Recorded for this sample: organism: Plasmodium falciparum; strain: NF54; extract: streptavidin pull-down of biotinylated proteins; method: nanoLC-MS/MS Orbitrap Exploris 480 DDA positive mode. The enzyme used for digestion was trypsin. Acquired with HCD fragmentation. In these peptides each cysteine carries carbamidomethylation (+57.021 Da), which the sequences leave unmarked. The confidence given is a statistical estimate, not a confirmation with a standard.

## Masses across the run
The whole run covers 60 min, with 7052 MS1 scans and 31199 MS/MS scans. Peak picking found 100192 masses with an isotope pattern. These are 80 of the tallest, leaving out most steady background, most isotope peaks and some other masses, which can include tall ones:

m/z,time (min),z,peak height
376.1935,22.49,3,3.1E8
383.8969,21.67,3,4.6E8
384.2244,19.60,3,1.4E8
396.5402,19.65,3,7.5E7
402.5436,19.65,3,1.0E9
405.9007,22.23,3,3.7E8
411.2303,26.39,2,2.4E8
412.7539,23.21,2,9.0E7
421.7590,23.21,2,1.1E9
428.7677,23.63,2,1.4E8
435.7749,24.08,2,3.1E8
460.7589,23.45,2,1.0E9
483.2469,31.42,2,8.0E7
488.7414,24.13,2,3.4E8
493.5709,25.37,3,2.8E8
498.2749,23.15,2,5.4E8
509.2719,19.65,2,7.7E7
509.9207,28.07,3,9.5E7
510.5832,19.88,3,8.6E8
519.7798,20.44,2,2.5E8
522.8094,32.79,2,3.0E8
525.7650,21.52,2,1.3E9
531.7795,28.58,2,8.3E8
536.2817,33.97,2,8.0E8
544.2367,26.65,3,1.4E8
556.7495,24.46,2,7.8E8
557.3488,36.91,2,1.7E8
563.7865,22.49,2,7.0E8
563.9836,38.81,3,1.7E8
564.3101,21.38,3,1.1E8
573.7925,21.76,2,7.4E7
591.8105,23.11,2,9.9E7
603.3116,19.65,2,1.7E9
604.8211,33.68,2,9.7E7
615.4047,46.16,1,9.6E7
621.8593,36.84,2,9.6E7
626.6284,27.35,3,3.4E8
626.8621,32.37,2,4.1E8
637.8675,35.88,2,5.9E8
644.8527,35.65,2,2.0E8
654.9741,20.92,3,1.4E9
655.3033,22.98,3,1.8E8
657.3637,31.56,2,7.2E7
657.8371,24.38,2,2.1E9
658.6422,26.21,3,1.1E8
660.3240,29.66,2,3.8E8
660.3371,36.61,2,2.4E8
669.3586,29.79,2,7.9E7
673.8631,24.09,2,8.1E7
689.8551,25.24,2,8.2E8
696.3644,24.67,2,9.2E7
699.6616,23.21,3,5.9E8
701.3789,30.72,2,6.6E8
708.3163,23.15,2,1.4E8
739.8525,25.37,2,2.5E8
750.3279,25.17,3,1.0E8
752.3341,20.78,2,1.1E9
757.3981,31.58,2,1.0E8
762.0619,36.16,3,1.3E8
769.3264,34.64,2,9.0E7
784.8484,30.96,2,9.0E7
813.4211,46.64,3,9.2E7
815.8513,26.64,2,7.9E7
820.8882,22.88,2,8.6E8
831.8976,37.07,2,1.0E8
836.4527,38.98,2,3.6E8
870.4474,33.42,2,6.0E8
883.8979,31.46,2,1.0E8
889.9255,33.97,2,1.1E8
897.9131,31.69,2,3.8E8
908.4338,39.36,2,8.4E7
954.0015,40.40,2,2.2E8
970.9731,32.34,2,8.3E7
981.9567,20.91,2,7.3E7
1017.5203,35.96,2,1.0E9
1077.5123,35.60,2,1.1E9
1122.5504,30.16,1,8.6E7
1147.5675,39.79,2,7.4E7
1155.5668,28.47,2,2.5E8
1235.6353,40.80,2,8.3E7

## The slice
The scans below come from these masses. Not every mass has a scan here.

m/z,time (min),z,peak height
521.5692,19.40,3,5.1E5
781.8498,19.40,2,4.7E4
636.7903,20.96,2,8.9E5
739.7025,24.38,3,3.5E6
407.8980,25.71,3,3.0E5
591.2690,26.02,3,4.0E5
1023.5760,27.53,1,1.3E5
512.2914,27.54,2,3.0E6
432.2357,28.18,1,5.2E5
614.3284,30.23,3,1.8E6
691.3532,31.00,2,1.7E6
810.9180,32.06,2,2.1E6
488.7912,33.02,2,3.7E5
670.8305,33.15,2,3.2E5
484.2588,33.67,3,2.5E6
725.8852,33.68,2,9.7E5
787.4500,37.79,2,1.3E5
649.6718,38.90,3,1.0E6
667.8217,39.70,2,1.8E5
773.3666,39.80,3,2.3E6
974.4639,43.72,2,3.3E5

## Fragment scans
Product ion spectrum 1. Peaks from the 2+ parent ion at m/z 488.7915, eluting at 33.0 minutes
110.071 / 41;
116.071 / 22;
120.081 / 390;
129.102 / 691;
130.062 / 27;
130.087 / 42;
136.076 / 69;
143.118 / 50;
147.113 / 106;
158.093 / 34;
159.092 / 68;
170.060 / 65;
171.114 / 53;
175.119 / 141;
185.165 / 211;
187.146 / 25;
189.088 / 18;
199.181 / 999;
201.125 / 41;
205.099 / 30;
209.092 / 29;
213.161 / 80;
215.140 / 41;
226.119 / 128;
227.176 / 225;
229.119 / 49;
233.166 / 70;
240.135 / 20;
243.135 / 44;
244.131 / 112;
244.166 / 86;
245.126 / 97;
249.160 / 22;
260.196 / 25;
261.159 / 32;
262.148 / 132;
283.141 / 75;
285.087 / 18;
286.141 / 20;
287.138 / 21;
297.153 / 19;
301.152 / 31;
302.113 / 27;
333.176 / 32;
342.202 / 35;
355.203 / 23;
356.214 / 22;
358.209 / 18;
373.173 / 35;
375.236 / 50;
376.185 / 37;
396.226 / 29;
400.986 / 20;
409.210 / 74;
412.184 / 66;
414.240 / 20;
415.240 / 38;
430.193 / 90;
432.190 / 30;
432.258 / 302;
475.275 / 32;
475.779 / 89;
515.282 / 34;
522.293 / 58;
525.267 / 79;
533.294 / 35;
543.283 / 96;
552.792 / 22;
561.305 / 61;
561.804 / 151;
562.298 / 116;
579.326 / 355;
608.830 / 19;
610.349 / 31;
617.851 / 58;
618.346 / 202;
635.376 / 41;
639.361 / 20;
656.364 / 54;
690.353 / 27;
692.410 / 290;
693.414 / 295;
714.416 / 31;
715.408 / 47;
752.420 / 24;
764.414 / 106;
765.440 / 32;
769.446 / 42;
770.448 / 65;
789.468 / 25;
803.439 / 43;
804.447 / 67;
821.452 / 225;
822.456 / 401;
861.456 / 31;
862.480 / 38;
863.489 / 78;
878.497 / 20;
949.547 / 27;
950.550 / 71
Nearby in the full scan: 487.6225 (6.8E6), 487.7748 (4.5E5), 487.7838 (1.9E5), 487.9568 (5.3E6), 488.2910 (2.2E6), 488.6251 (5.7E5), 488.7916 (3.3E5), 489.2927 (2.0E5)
Fragment annotation: 120.081 is immonium F; 129.102 is y1-H2O; 130.087 is y1-NH3; 147.113 is y1; 185.165 is a2; 213.161 is b2; 244.131 is y2-H2O; 342.202 is b3; 409.210 is y3; 522.293 is y4; 618.346 is y5-NH3; 635.376 is y5; 764.414 is y6; 863.489 is y7
Proposed sequence: IVEILFDK, very high, 99%
Apparently also in the isolation window: LIIGDKEIFGISR, charge 3, m/z 487.62; its peaks: 175.119 is y1; 227.176 is b2; 375.236 is y3; 432.258 is y4; 579.326 is y5; 692.410 is y6; 769.446 is b7; 821.452 is y7; 949.547 is y8

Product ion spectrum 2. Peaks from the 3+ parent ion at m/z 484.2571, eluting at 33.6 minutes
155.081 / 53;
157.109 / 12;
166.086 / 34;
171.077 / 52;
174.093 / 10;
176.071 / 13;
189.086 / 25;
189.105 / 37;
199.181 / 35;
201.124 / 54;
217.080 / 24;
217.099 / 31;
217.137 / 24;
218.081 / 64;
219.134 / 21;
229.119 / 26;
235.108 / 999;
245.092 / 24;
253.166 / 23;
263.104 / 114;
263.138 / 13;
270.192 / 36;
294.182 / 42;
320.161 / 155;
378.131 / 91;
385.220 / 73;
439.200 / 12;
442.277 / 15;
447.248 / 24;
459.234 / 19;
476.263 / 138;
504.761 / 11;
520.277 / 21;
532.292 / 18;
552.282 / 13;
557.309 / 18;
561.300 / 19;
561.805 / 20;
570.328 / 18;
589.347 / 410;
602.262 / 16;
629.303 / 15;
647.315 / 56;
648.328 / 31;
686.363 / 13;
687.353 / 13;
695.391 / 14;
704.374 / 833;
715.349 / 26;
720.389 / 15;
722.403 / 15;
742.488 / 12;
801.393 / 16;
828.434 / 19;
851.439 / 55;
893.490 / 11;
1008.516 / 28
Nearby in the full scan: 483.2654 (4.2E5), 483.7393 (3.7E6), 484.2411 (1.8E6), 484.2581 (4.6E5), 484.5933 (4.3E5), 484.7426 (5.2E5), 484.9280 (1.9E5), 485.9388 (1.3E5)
Fragment annotation: 189.086 is a2; 217.080 is b2; 294.182 is y2; 447.248 is y7^2; 504.761 is y8^2; 561.300 is y9^2; 561.805 is y9^2 13C; 570.328 is y4; 893.490 is y7; 1008.516 is y8
Proposed sequence: TDLLDSHVYIFK, high, 90%

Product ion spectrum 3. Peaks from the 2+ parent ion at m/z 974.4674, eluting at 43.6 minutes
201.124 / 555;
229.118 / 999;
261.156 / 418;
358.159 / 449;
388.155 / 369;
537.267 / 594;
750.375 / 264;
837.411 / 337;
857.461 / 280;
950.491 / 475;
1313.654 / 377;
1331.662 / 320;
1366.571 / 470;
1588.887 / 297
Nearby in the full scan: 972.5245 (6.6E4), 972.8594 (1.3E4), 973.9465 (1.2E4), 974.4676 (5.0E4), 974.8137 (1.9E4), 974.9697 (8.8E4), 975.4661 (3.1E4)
Fragment annotation: 201.124 is a2; 229.118 is b2; 261.156 is y2; 358.159 is b3; 537.267 is y4; 750.375 is y6; 837.411 is y7; 950.491 is y8
Proposed sequence: VEEFMTNFISNVFENK, high, 90%

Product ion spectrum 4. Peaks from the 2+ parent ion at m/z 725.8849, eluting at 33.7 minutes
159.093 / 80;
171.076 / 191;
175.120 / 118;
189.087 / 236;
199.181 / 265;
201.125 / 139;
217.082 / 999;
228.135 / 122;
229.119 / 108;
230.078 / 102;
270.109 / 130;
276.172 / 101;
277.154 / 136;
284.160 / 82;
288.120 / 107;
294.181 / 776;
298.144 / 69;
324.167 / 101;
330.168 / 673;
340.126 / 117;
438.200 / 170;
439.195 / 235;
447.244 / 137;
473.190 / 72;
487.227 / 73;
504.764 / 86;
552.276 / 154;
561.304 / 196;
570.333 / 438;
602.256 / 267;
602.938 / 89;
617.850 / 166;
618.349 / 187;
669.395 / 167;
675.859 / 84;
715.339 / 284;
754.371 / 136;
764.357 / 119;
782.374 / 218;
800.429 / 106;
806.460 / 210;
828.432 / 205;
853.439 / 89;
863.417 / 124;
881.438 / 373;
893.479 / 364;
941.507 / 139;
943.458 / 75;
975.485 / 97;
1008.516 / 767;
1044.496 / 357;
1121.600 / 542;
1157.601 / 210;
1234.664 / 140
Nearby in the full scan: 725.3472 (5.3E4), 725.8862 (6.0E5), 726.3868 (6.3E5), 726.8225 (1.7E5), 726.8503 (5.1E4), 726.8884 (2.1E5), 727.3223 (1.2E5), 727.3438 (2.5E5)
Same neutral mass as scan 2, in a different charge state and at about the same time. Recurring here: scan 2's b2, y2, y4, y7, y7^2, y8, y8^2 and y9^2.
Fragment annotation: 189.087 is a2; 201.125 is int(DL-CO); 217.082 is b2; 229.119 is int(DL); 276.172 is y2-H2O; 277.154 is y2-NH3; 294.181 is y2; 324.167 is int(SHV); 330.168 is b3; 340.126 is int(DSH); 439.195 is int(DSHV); 447.244 is y7^2; 487.227 is int(SHVY); 504.764 is y8^2; 561.304 is y9^2; 570.333 is y4; 617.850 is y10^2; 618.349 is y10^2 13C; 669.395 is y5; 754.371 is a7; 764.357 is b7-H2O; 782.374 is b7; 806.460 is y6; 853.439 is a8; 863.417 is b8-H2O; 881.438 is b8; 893.479 is y7; 1008.516 is y8; 1044.496 is b9; 1121.600 is y9; 1157.601 is b10; 1234.664 is y10
Proposed sequence: TDLLDSHVYIFK, very high, 99%

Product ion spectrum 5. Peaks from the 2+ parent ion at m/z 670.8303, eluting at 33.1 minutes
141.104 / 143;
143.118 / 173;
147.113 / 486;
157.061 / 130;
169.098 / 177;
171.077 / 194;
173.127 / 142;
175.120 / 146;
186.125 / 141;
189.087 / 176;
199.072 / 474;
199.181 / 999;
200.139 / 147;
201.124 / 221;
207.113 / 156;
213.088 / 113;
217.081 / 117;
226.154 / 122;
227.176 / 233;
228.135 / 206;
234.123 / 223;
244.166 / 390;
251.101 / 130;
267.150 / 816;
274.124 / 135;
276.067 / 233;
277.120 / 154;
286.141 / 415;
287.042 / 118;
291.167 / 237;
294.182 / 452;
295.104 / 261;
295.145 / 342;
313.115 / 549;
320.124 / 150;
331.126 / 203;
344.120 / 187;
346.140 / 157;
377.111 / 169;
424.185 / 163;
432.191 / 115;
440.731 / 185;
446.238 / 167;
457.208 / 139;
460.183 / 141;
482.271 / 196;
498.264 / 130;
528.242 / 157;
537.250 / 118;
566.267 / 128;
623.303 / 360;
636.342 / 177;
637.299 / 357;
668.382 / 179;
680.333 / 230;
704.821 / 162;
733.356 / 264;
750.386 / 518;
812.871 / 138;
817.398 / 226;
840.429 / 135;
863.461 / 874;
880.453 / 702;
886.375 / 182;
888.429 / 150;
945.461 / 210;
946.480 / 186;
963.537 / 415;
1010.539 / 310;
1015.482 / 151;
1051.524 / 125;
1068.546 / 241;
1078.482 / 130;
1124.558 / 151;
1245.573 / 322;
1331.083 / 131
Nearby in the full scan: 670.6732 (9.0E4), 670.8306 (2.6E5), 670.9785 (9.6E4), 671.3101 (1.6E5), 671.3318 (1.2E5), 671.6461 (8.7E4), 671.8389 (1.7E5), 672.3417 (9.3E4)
Fragment annotation: 147.113 is y1; 189.087 is a2; 199.072 is b2-H2O; 217.081 is b2; 294.182 is y2; 313.115 is b3-H2O; 331.126 is b3; 344.120 is int(NND); 457.208 is int(LNND); 460.183 is b4-H2O; 636.342 is y5; 733.356 is y6-NH3; 750.386 is y6; 863.461 is y7; 1010.539 is y8; 1124.558 is y9
Proposed sequence: ESNFLNNDIFK, very high, 99%
Apparently also in the isolation window: IICDTYGGWGAHGGGAFSGK, charge 3, m/z 670.98; its peaks: 227.176 is b2; 291.167 is y3; 680.333 is y8; 817.398 is y9; 888.429 is y10; 945.461 is y11; 1245.573 is y14

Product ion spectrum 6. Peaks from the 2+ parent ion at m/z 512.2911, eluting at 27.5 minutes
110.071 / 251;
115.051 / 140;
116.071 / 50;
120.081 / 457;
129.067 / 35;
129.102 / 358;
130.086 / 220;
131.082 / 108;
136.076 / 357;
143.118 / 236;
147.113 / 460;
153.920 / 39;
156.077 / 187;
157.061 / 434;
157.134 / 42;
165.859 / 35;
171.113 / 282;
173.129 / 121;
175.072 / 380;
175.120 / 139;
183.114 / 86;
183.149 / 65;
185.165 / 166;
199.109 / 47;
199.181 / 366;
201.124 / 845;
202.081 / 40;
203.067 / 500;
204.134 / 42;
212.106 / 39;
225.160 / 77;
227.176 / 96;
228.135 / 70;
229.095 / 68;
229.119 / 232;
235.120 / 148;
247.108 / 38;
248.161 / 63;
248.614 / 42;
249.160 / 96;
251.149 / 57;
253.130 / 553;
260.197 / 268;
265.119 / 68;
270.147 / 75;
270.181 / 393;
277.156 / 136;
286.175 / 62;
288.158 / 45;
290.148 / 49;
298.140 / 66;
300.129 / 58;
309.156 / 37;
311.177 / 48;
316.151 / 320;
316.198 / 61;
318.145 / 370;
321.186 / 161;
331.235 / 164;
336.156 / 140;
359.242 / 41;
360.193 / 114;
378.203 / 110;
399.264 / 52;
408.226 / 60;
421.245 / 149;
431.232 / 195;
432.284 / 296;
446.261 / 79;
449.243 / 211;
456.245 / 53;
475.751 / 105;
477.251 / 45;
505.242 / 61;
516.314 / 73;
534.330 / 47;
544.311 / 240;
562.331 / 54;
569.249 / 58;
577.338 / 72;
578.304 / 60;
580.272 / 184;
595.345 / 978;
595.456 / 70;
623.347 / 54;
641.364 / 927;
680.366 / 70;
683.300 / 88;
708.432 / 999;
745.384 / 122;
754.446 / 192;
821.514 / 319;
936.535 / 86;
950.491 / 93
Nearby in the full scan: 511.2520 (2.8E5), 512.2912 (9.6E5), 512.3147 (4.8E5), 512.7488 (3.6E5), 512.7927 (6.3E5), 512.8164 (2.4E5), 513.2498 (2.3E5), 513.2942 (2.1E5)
Fragment annotation: 129.102 is y1-H2O; 130.086 is y1-NH3; 136.076 is immonium Y; 147.113 is y1; 175.072 is a2; 203.067 is b2; 260.197 is y2; 286.175 is int(TAI); 288.158 is a3; 298.140 is b3-H2O; 316.151 is b3; 318.145 is int(YTA-H2O); 331.235 is y3; 336.156 is int(YTA); 360.193 is int(IYT-H2O); 378.203 is int(IYT); 432.284 is y4; 449.243 is int(IYTA); 577.338 is y5-H2O; 595.345 is y5; 708.432 is y6; 821.514 is y7; 936.535 is y8
Proposed sequence: SDIIYTAIK, very high, 99%

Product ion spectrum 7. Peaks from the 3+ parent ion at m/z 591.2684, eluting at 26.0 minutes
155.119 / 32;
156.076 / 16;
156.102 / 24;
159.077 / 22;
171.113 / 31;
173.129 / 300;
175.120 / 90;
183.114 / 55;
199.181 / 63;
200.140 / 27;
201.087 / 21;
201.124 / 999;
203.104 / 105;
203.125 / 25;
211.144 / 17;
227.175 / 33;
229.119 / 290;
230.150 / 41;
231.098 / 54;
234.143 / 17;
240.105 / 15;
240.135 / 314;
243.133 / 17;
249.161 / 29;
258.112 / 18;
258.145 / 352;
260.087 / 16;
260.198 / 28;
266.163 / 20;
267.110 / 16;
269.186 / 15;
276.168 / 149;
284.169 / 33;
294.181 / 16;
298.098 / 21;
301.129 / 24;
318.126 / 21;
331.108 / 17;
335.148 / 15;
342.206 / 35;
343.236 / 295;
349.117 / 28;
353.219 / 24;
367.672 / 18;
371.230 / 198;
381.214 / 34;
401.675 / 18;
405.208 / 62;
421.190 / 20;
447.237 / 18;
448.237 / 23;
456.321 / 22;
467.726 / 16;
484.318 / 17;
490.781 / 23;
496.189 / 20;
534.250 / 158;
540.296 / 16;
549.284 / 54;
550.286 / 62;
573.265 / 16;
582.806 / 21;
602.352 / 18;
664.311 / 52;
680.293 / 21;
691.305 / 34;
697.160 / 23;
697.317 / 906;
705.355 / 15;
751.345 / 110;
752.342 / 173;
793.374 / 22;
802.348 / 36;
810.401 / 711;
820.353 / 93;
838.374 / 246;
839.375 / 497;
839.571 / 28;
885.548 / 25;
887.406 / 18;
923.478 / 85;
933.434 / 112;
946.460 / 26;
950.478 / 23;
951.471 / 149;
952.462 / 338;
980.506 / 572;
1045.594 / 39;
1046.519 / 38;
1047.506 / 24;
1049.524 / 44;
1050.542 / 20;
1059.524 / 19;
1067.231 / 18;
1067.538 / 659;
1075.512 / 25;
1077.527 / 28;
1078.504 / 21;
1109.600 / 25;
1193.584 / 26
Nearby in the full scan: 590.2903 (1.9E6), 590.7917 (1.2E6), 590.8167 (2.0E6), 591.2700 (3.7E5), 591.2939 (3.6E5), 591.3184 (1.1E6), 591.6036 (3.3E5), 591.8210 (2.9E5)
Fragment annotation: 203.104 is a2; 231.098 is b2; 266.163 is y2-H2O; 284.169 is y2; 318.126 is b3; 401.675 is y6-H2O^2; 447.237 is y3; 691.305 is y5; 802.348 is y6-H2O; 820.353 is y6; 839.375 is b7; 933.434 is y7; 952.462 is b8; 1046.519 is y8; 1193.584 is y9
Proposed sequence: TESTCFIIEEDYHK, high, 90%

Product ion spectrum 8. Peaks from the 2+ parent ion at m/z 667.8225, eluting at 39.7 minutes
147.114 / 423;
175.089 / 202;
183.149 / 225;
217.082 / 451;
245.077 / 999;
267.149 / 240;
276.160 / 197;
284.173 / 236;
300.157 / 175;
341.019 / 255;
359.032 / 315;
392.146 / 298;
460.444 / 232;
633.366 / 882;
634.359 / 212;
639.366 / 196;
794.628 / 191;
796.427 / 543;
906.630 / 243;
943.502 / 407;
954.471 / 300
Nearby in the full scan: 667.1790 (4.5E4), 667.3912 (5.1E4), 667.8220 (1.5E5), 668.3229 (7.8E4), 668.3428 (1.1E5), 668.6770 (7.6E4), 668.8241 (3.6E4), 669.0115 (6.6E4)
Fragment annotation: 147.114 is y1; 217.082 is a2; 245.077 is b2; 276.160 is y2; 392.146 is b3; 633.366 is y5; 796.427 is y6; 943.502 is y7
Proposed sequence: DEFFYPLFEK, very high, 99%

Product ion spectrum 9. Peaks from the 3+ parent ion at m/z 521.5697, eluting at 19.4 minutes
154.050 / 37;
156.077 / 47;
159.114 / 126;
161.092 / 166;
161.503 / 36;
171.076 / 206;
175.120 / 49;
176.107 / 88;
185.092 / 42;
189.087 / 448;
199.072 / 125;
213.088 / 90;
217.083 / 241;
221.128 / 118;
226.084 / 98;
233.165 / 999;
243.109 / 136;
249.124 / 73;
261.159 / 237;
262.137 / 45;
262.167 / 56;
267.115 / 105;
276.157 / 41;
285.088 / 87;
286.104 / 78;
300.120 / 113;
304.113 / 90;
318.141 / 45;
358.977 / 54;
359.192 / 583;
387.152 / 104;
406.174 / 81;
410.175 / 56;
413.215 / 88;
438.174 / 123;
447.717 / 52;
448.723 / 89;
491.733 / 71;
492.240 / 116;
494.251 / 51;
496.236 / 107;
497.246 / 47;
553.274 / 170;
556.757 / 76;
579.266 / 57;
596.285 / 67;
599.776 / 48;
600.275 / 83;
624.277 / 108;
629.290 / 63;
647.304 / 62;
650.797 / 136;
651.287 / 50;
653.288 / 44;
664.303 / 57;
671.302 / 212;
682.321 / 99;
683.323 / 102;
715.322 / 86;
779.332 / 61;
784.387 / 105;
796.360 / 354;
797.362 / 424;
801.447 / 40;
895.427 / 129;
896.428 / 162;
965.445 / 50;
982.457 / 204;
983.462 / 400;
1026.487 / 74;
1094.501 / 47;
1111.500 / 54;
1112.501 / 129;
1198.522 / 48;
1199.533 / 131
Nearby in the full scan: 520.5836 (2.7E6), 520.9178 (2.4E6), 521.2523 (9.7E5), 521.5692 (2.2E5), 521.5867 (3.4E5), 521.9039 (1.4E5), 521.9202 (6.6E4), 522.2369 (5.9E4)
Fragment annotation: 226.084 is b2-NH3; 243.109 is b2; 276.157 is y2; 406.174 is b3; 413.215 is y3; 447.717 is y7-H2O^2; 579.266 is y9^2; 653.288 is y5-H2O; 671.302 is y5; 784.387 is y6; 895.427 is y7-NH3; 1026.487 is y8
Proposed sequence: NQYMNQIEEHEK, high, 90%

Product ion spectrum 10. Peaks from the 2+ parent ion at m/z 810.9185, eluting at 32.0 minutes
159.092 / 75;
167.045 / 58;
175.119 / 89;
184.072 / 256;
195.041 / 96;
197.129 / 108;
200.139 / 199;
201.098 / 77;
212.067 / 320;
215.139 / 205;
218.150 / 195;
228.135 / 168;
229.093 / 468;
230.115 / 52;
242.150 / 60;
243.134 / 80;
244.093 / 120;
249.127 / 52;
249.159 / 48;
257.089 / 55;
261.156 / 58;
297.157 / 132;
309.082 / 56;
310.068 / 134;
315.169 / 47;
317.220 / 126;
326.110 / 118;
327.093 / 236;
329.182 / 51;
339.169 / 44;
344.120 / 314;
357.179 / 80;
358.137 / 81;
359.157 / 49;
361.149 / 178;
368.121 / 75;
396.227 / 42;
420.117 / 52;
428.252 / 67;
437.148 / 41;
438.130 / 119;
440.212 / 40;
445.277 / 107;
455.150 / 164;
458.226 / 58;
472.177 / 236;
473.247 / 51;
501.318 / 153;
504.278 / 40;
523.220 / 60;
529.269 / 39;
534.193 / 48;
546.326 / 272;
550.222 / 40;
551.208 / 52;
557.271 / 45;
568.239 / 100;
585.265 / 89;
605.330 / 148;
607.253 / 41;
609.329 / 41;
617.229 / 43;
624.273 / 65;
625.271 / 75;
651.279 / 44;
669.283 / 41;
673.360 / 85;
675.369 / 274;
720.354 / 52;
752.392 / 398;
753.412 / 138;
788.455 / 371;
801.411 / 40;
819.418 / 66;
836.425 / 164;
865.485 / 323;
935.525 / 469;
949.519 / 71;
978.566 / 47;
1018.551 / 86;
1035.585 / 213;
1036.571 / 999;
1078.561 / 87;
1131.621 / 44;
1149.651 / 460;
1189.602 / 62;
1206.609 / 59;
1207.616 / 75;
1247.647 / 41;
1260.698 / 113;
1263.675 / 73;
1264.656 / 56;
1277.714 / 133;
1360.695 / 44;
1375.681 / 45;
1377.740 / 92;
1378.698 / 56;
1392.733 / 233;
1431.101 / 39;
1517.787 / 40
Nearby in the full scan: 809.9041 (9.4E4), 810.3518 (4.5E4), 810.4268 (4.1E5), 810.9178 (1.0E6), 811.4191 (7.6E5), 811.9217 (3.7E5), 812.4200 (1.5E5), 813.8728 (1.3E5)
Fragment annotation: 197.129 is int(LT-H2O); 200.139 is y2-H2O; 201.098 is a2; 212.067 is b2-NH3; 215.139 is int(LT); 218.150 is y2; 228.135 is int(QV); 229.093 is b2; 230.115 is int(TQ); 242.150 is int(QL); 244.093 is int(DQ); 317.220 is y3; 326.110 is b3-H2O; 327.093 is b3-NH3; 329.182 is int(TQV); 344.120 is b3; 358.137 is int(NDQ); 359.157 is int(ETQ); 428.252 is y4-NH3; 445.277 is y4; 455.150 is b4-NH3; 458.226 is int(DQLT); 472.177 is b4; 546.326 is y5; 557.271 is a5; 568.239 is b5-NH3; 585.265 is b5; 669.283 is b6-NH3; 675.369 is y6; 788.455 is y7; 935.525 is y8; 1018.551 is y9-H2O; 1036.571 is y9; 1149.651 is y10; 1260.698 is y11-NH3; 1277.714 is y11; 1392.733 is y12
Proposed sequence: NNDQLTFLETQVAK, very high, 99%
Apparently also in the isolation window: EINNNGLIFTTVER, charge 2, m/z 810.43; its peaks: 175.119 is y1; 243.134 is b2; 357.179 is b3; 504.278 is y4; 605.330 is y5; 752.392 is y6; 865.485 is y7; 978.566 is y8; 1035.585 is y9; 1263.675 is y11

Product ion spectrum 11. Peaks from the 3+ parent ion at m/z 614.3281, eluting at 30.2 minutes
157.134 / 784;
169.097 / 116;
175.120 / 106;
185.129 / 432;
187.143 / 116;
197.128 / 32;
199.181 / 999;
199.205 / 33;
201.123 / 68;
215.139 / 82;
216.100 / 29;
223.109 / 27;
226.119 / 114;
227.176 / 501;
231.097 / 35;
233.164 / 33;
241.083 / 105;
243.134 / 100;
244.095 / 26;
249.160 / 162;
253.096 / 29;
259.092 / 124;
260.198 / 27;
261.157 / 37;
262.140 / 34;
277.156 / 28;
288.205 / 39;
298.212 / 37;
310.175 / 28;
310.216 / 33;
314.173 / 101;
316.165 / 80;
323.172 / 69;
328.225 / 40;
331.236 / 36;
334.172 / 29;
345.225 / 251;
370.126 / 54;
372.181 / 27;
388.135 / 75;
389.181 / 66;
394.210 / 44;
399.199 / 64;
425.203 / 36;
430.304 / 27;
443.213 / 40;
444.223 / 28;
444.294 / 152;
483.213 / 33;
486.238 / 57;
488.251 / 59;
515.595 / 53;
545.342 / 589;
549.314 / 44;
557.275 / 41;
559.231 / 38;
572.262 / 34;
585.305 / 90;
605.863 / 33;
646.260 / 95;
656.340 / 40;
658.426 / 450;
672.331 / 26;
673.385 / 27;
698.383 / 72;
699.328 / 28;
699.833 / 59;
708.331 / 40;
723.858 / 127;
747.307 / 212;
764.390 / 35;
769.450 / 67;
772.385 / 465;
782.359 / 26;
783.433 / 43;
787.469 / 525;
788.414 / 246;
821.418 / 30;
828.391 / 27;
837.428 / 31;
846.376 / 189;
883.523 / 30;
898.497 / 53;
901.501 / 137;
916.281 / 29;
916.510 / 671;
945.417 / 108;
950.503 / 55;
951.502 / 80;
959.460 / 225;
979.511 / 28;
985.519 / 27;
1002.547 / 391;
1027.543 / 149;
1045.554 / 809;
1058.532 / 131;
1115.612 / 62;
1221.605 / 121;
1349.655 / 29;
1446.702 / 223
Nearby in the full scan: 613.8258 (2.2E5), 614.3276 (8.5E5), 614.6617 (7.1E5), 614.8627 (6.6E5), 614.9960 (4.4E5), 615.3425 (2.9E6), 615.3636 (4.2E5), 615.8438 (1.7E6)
Fragment annotation: 199.181 is a2; 227.176 is b2; 262.140 is y2; 298.212 is b3; 323.172 is int(PPQ); 389.181 is int(PQY); 394.210 is int(APPQ); 399.199 is y3; 486.238 is int(PPQY); 488.251 is int(PQYV); 559.231 is y4; 585.305 is int(PPQYV); 646.260 is y5; 698.383 is int(PPQYVI); 723.858 is y12^2; 747.307 is y6; 772.385 is y13^2; 783.433 is b7; 846.376 is y7; 959.460 is y8; 1058.532 is y9; 1221.605 is y10; 1349.655 is y11; 1446.702 is y12
Proposed sequence: LIAPPQYVIVTSCHDK, very high, 99%

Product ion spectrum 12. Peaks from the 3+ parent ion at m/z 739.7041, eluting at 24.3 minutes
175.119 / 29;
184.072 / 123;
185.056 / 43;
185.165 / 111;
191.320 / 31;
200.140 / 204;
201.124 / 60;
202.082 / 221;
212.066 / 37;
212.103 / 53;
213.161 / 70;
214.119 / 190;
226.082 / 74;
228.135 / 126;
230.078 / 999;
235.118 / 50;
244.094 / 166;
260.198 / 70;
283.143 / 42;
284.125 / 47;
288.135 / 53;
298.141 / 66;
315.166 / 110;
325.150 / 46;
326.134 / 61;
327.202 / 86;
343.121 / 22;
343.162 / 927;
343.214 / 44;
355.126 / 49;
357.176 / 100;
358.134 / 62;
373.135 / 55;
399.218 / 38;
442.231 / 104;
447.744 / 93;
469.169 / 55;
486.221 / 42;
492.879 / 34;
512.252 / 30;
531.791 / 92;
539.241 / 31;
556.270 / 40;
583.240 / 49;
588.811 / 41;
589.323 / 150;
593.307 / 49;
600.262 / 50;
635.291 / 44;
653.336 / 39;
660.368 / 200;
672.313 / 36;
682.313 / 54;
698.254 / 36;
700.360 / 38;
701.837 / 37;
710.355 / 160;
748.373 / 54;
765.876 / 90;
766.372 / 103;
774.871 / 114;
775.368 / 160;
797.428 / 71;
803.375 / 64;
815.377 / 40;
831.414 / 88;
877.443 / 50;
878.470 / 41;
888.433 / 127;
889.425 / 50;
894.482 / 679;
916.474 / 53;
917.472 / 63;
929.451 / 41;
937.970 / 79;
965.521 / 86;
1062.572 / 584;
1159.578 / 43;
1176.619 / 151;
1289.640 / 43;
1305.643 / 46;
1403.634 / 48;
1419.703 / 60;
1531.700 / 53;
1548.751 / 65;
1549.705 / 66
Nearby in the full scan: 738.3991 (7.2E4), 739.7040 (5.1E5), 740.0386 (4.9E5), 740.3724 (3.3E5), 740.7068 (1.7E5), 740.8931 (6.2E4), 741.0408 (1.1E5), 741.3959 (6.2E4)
Fragment annotation: 185.165 is int(IV-CO); 200.140 is int(NI-CO); 202.082 is a2; 212.066 is b2-H2O; 212.103 is int(NP); 213.161 is int(IV); 214.119 is int(VN); 226.082 is int(EN-H2O); 228.135 is int(NI); 230.078 is b2; 235.118 is int(PH); 244.094 is int(EN); 260.198 is y2; 283.143 is int(NPA); 315.166 is a3; 325.150 is b3-H2O; 326.134 is b3-NH3; 327.202 is int(IVN); 343.162 is b3; 355.126 is int(ENE-H2O); 357.176 is int(NIE); 358.134 is int(NEN); 373.135 is int(ENE); 399.218 is y7^2; 442.231 is b4; 447.744 is y8^2; 486.221 is int(IENE); 531.791 is y10^2; 539.241 is b5-NH3; 556.270 is b5; 588.811 is y11^2; 635.291 is int(PHATNN); 653.336 is y12^2; 660.368 is y6; 701.837 is y13-NH3^2; 710.355 is y13^2; 765.876 is y14-H2O^2; 766.372 is y14-NH3^2; 774.871 is y14^2; 775.368 is y14^2 13C; 797.428 is y7; 831.414 is y15^2; 877.443 is y8-NH3; 888.433 is y16^2; 894.482 is y8; 929.451 is y17-NH3^2; 937.970 is y17^2; 965.521 is y9; 1062.572 is y10; 1159.578 is y11-NH3; 1176.619 is y11; 1305.643 is y12; 1403.634 is b13-NH3; 1419.703 is y13; 1531.700 is y14-NH3; 1548.751 is y14
Proposed sequence: NDIVNIENENPAPHATNNIK, very high, 99%

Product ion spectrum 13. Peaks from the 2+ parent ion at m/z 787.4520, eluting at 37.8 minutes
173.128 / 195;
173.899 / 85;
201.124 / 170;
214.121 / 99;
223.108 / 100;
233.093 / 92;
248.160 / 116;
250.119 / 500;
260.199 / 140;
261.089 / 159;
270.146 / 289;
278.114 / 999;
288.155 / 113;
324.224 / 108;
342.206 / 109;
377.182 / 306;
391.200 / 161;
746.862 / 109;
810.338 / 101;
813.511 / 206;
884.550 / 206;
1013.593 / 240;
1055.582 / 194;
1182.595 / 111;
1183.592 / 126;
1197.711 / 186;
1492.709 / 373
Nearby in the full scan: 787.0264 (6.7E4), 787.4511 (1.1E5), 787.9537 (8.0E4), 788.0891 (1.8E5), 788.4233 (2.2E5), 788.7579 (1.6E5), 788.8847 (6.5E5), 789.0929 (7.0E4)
Fragment annotation: 214.121 is int(NV); 248.160 is y2; 250.119 is a2; 261.089 is b2-NH3; 278.114 is b2; 377.182 is b3; 813.511 is y7; 884.550 is y8; 1013.593 is y9
Proposed sequence: YNVAIEAPLLIETK, very high, 99%

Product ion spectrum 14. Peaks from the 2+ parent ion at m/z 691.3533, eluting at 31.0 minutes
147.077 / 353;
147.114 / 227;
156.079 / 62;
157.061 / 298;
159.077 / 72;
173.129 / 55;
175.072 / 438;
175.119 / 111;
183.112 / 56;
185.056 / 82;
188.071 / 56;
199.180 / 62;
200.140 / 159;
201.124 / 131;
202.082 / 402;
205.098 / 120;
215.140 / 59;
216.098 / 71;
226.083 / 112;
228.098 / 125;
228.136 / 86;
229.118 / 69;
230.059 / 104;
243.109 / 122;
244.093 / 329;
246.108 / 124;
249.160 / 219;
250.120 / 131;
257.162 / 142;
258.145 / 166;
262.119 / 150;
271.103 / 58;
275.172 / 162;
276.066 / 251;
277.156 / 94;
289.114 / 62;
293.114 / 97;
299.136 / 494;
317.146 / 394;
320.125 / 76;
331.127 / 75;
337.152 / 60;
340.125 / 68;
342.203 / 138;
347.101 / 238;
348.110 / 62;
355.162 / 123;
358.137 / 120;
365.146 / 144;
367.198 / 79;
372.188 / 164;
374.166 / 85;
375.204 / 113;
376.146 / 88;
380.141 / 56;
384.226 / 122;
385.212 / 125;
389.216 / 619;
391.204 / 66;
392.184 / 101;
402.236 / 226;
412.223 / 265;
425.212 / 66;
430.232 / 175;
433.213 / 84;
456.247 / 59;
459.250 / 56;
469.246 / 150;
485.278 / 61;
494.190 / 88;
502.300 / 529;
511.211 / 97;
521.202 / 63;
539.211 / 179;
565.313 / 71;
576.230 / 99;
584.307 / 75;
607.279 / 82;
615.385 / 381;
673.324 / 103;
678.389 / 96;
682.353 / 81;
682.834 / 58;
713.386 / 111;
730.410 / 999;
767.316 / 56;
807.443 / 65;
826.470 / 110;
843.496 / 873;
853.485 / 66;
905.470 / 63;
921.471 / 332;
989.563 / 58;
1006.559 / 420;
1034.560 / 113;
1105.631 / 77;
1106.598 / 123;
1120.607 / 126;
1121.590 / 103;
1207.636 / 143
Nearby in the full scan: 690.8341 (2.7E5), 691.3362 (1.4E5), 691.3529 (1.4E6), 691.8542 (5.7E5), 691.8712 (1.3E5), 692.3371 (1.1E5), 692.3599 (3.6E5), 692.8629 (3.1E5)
Fragment annotation: 147.077 is a2; 147.114 is y1; 157.061 is b2-H2O; 175.072 is b2; 200.140 is int(LN-CO); 201.124 is int(LD-CO); 202.082 is int(SN); 228.136 is int(LN); 229.118 is int(LD); 243.109 is int(NQ); 244.093 is b3-H2O; 249.160 is int(YL-CO); 257.162 is y2-H2O; 258.145 is y2-NH3; 271.103 is int(SSN-H2O); 275.172 is y2; 277.156 is int(YL); 289.114 is int(SSN); 342.203 is int(LDI); 358.137 is b4-H2O; 365.146 is int(SNY); 372.188 is y3-NH3; 376.146 is b4; 389.216 is y3; 392.184 is int(YLD); 456.247 is int(DILN); 485.278 is y4-NH3; 502.300 is y4; 521.202 is b5-H2O; 539.211 is b5; 615.385 is y5; 682.353 is p-H2O^2; 682.834 is p-NH3^2; 713.386 is y6-NH3; 730.410 is y6; 767.316 is b7; 826.470 is y7-NH3; 843.496 is y7; 1006.559 is y8; 1120.607 is y9; 1207.636 is y10
Proposed sequence: SSSNYLDILNQK, very high, 99%
Apparently also in the isolation window: CDALNELNLYR, charge 2, m/z 690.83; its peaks: 175.119 is y1; 276.066 is b2; 347.101 is b3; 565.313 is y4; 807.443 is y6; 1034.560 is y8

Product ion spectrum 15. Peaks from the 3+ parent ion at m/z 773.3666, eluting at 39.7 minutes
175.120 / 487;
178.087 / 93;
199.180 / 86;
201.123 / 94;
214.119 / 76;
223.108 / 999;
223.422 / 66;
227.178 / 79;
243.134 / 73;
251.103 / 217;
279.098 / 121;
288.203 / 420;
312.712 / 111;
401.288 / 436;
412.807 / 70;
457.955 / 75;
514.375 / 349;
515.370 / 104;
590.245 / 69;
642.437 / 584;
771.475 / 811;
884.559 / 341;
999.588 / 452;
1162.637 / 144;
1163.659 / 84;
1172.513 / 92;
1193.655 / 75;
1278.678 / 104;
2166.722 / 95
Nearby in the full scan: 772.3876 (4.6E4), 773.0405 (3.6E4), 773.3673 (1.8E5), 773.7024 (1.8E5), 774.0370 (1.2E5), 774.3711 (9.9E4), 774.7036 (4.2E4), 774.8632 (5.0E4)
Fragment annotation: -
Proposed sequence: no reliable match

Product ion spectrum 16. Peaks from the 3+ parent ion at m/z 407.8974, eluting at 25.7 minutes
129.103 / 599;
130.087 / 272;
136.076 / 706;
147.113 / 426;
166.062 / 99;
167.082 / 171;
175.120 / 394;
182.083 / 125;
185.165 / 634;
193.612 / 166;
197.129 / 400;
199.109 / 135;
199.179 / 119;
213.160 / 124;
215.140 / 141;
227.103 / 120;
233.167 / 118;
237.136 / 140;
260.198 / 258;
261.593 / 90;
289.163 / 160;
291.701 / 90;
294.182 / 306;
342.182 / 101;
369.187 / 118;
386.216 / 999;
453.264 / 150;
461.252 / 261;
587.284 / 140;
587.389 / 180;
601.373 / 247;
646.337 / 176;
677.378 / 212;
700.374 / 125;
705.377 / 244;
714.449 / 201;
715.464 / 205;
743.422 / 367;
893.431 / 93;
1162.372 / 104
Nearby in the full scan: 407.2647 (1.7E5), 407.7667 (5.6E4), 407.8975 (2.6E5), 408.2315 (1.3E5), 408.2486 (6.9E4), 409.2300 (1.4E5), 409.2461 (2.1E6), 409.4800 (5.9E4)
Fragment annotation: -
Proposed sequence: no confident match

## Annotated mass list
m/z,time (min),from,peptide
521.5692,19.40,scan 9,NQYMNQIEEHEK
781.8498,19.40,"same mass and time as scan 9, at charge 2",NQYMNQIEEHEK
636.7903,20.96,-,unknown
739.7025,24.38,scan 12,NDIVNIENENPAPHATNNIK
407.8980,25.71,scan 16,unknown
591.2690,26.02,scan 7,TESTCFIIEEDYHK
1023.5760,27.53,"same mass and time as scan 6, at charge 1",SDIIYTAIK
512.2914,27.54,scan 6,SDIIYTAIK
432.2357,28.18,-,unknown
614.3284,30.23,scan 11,LIAPPQYVIVTSCHDK
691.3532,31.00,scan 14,SSSNYLDILNQK
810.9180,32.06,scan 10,NNDQLTFLETQVAK
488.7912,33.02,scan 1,IVEILFDK
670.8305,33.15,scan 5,ESNFLNNDIFK
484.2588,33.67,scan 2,TDLLDSHVYIFK
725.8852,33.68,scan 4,TDLLDSHVYIFK
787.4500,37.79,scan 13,YNVAIEAPLLIETK
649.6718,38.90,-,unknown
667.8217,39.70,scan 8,DEFFYPLFEK
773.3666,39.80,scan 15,unknown
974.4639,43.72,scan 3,VEEFMTNFISNVFENK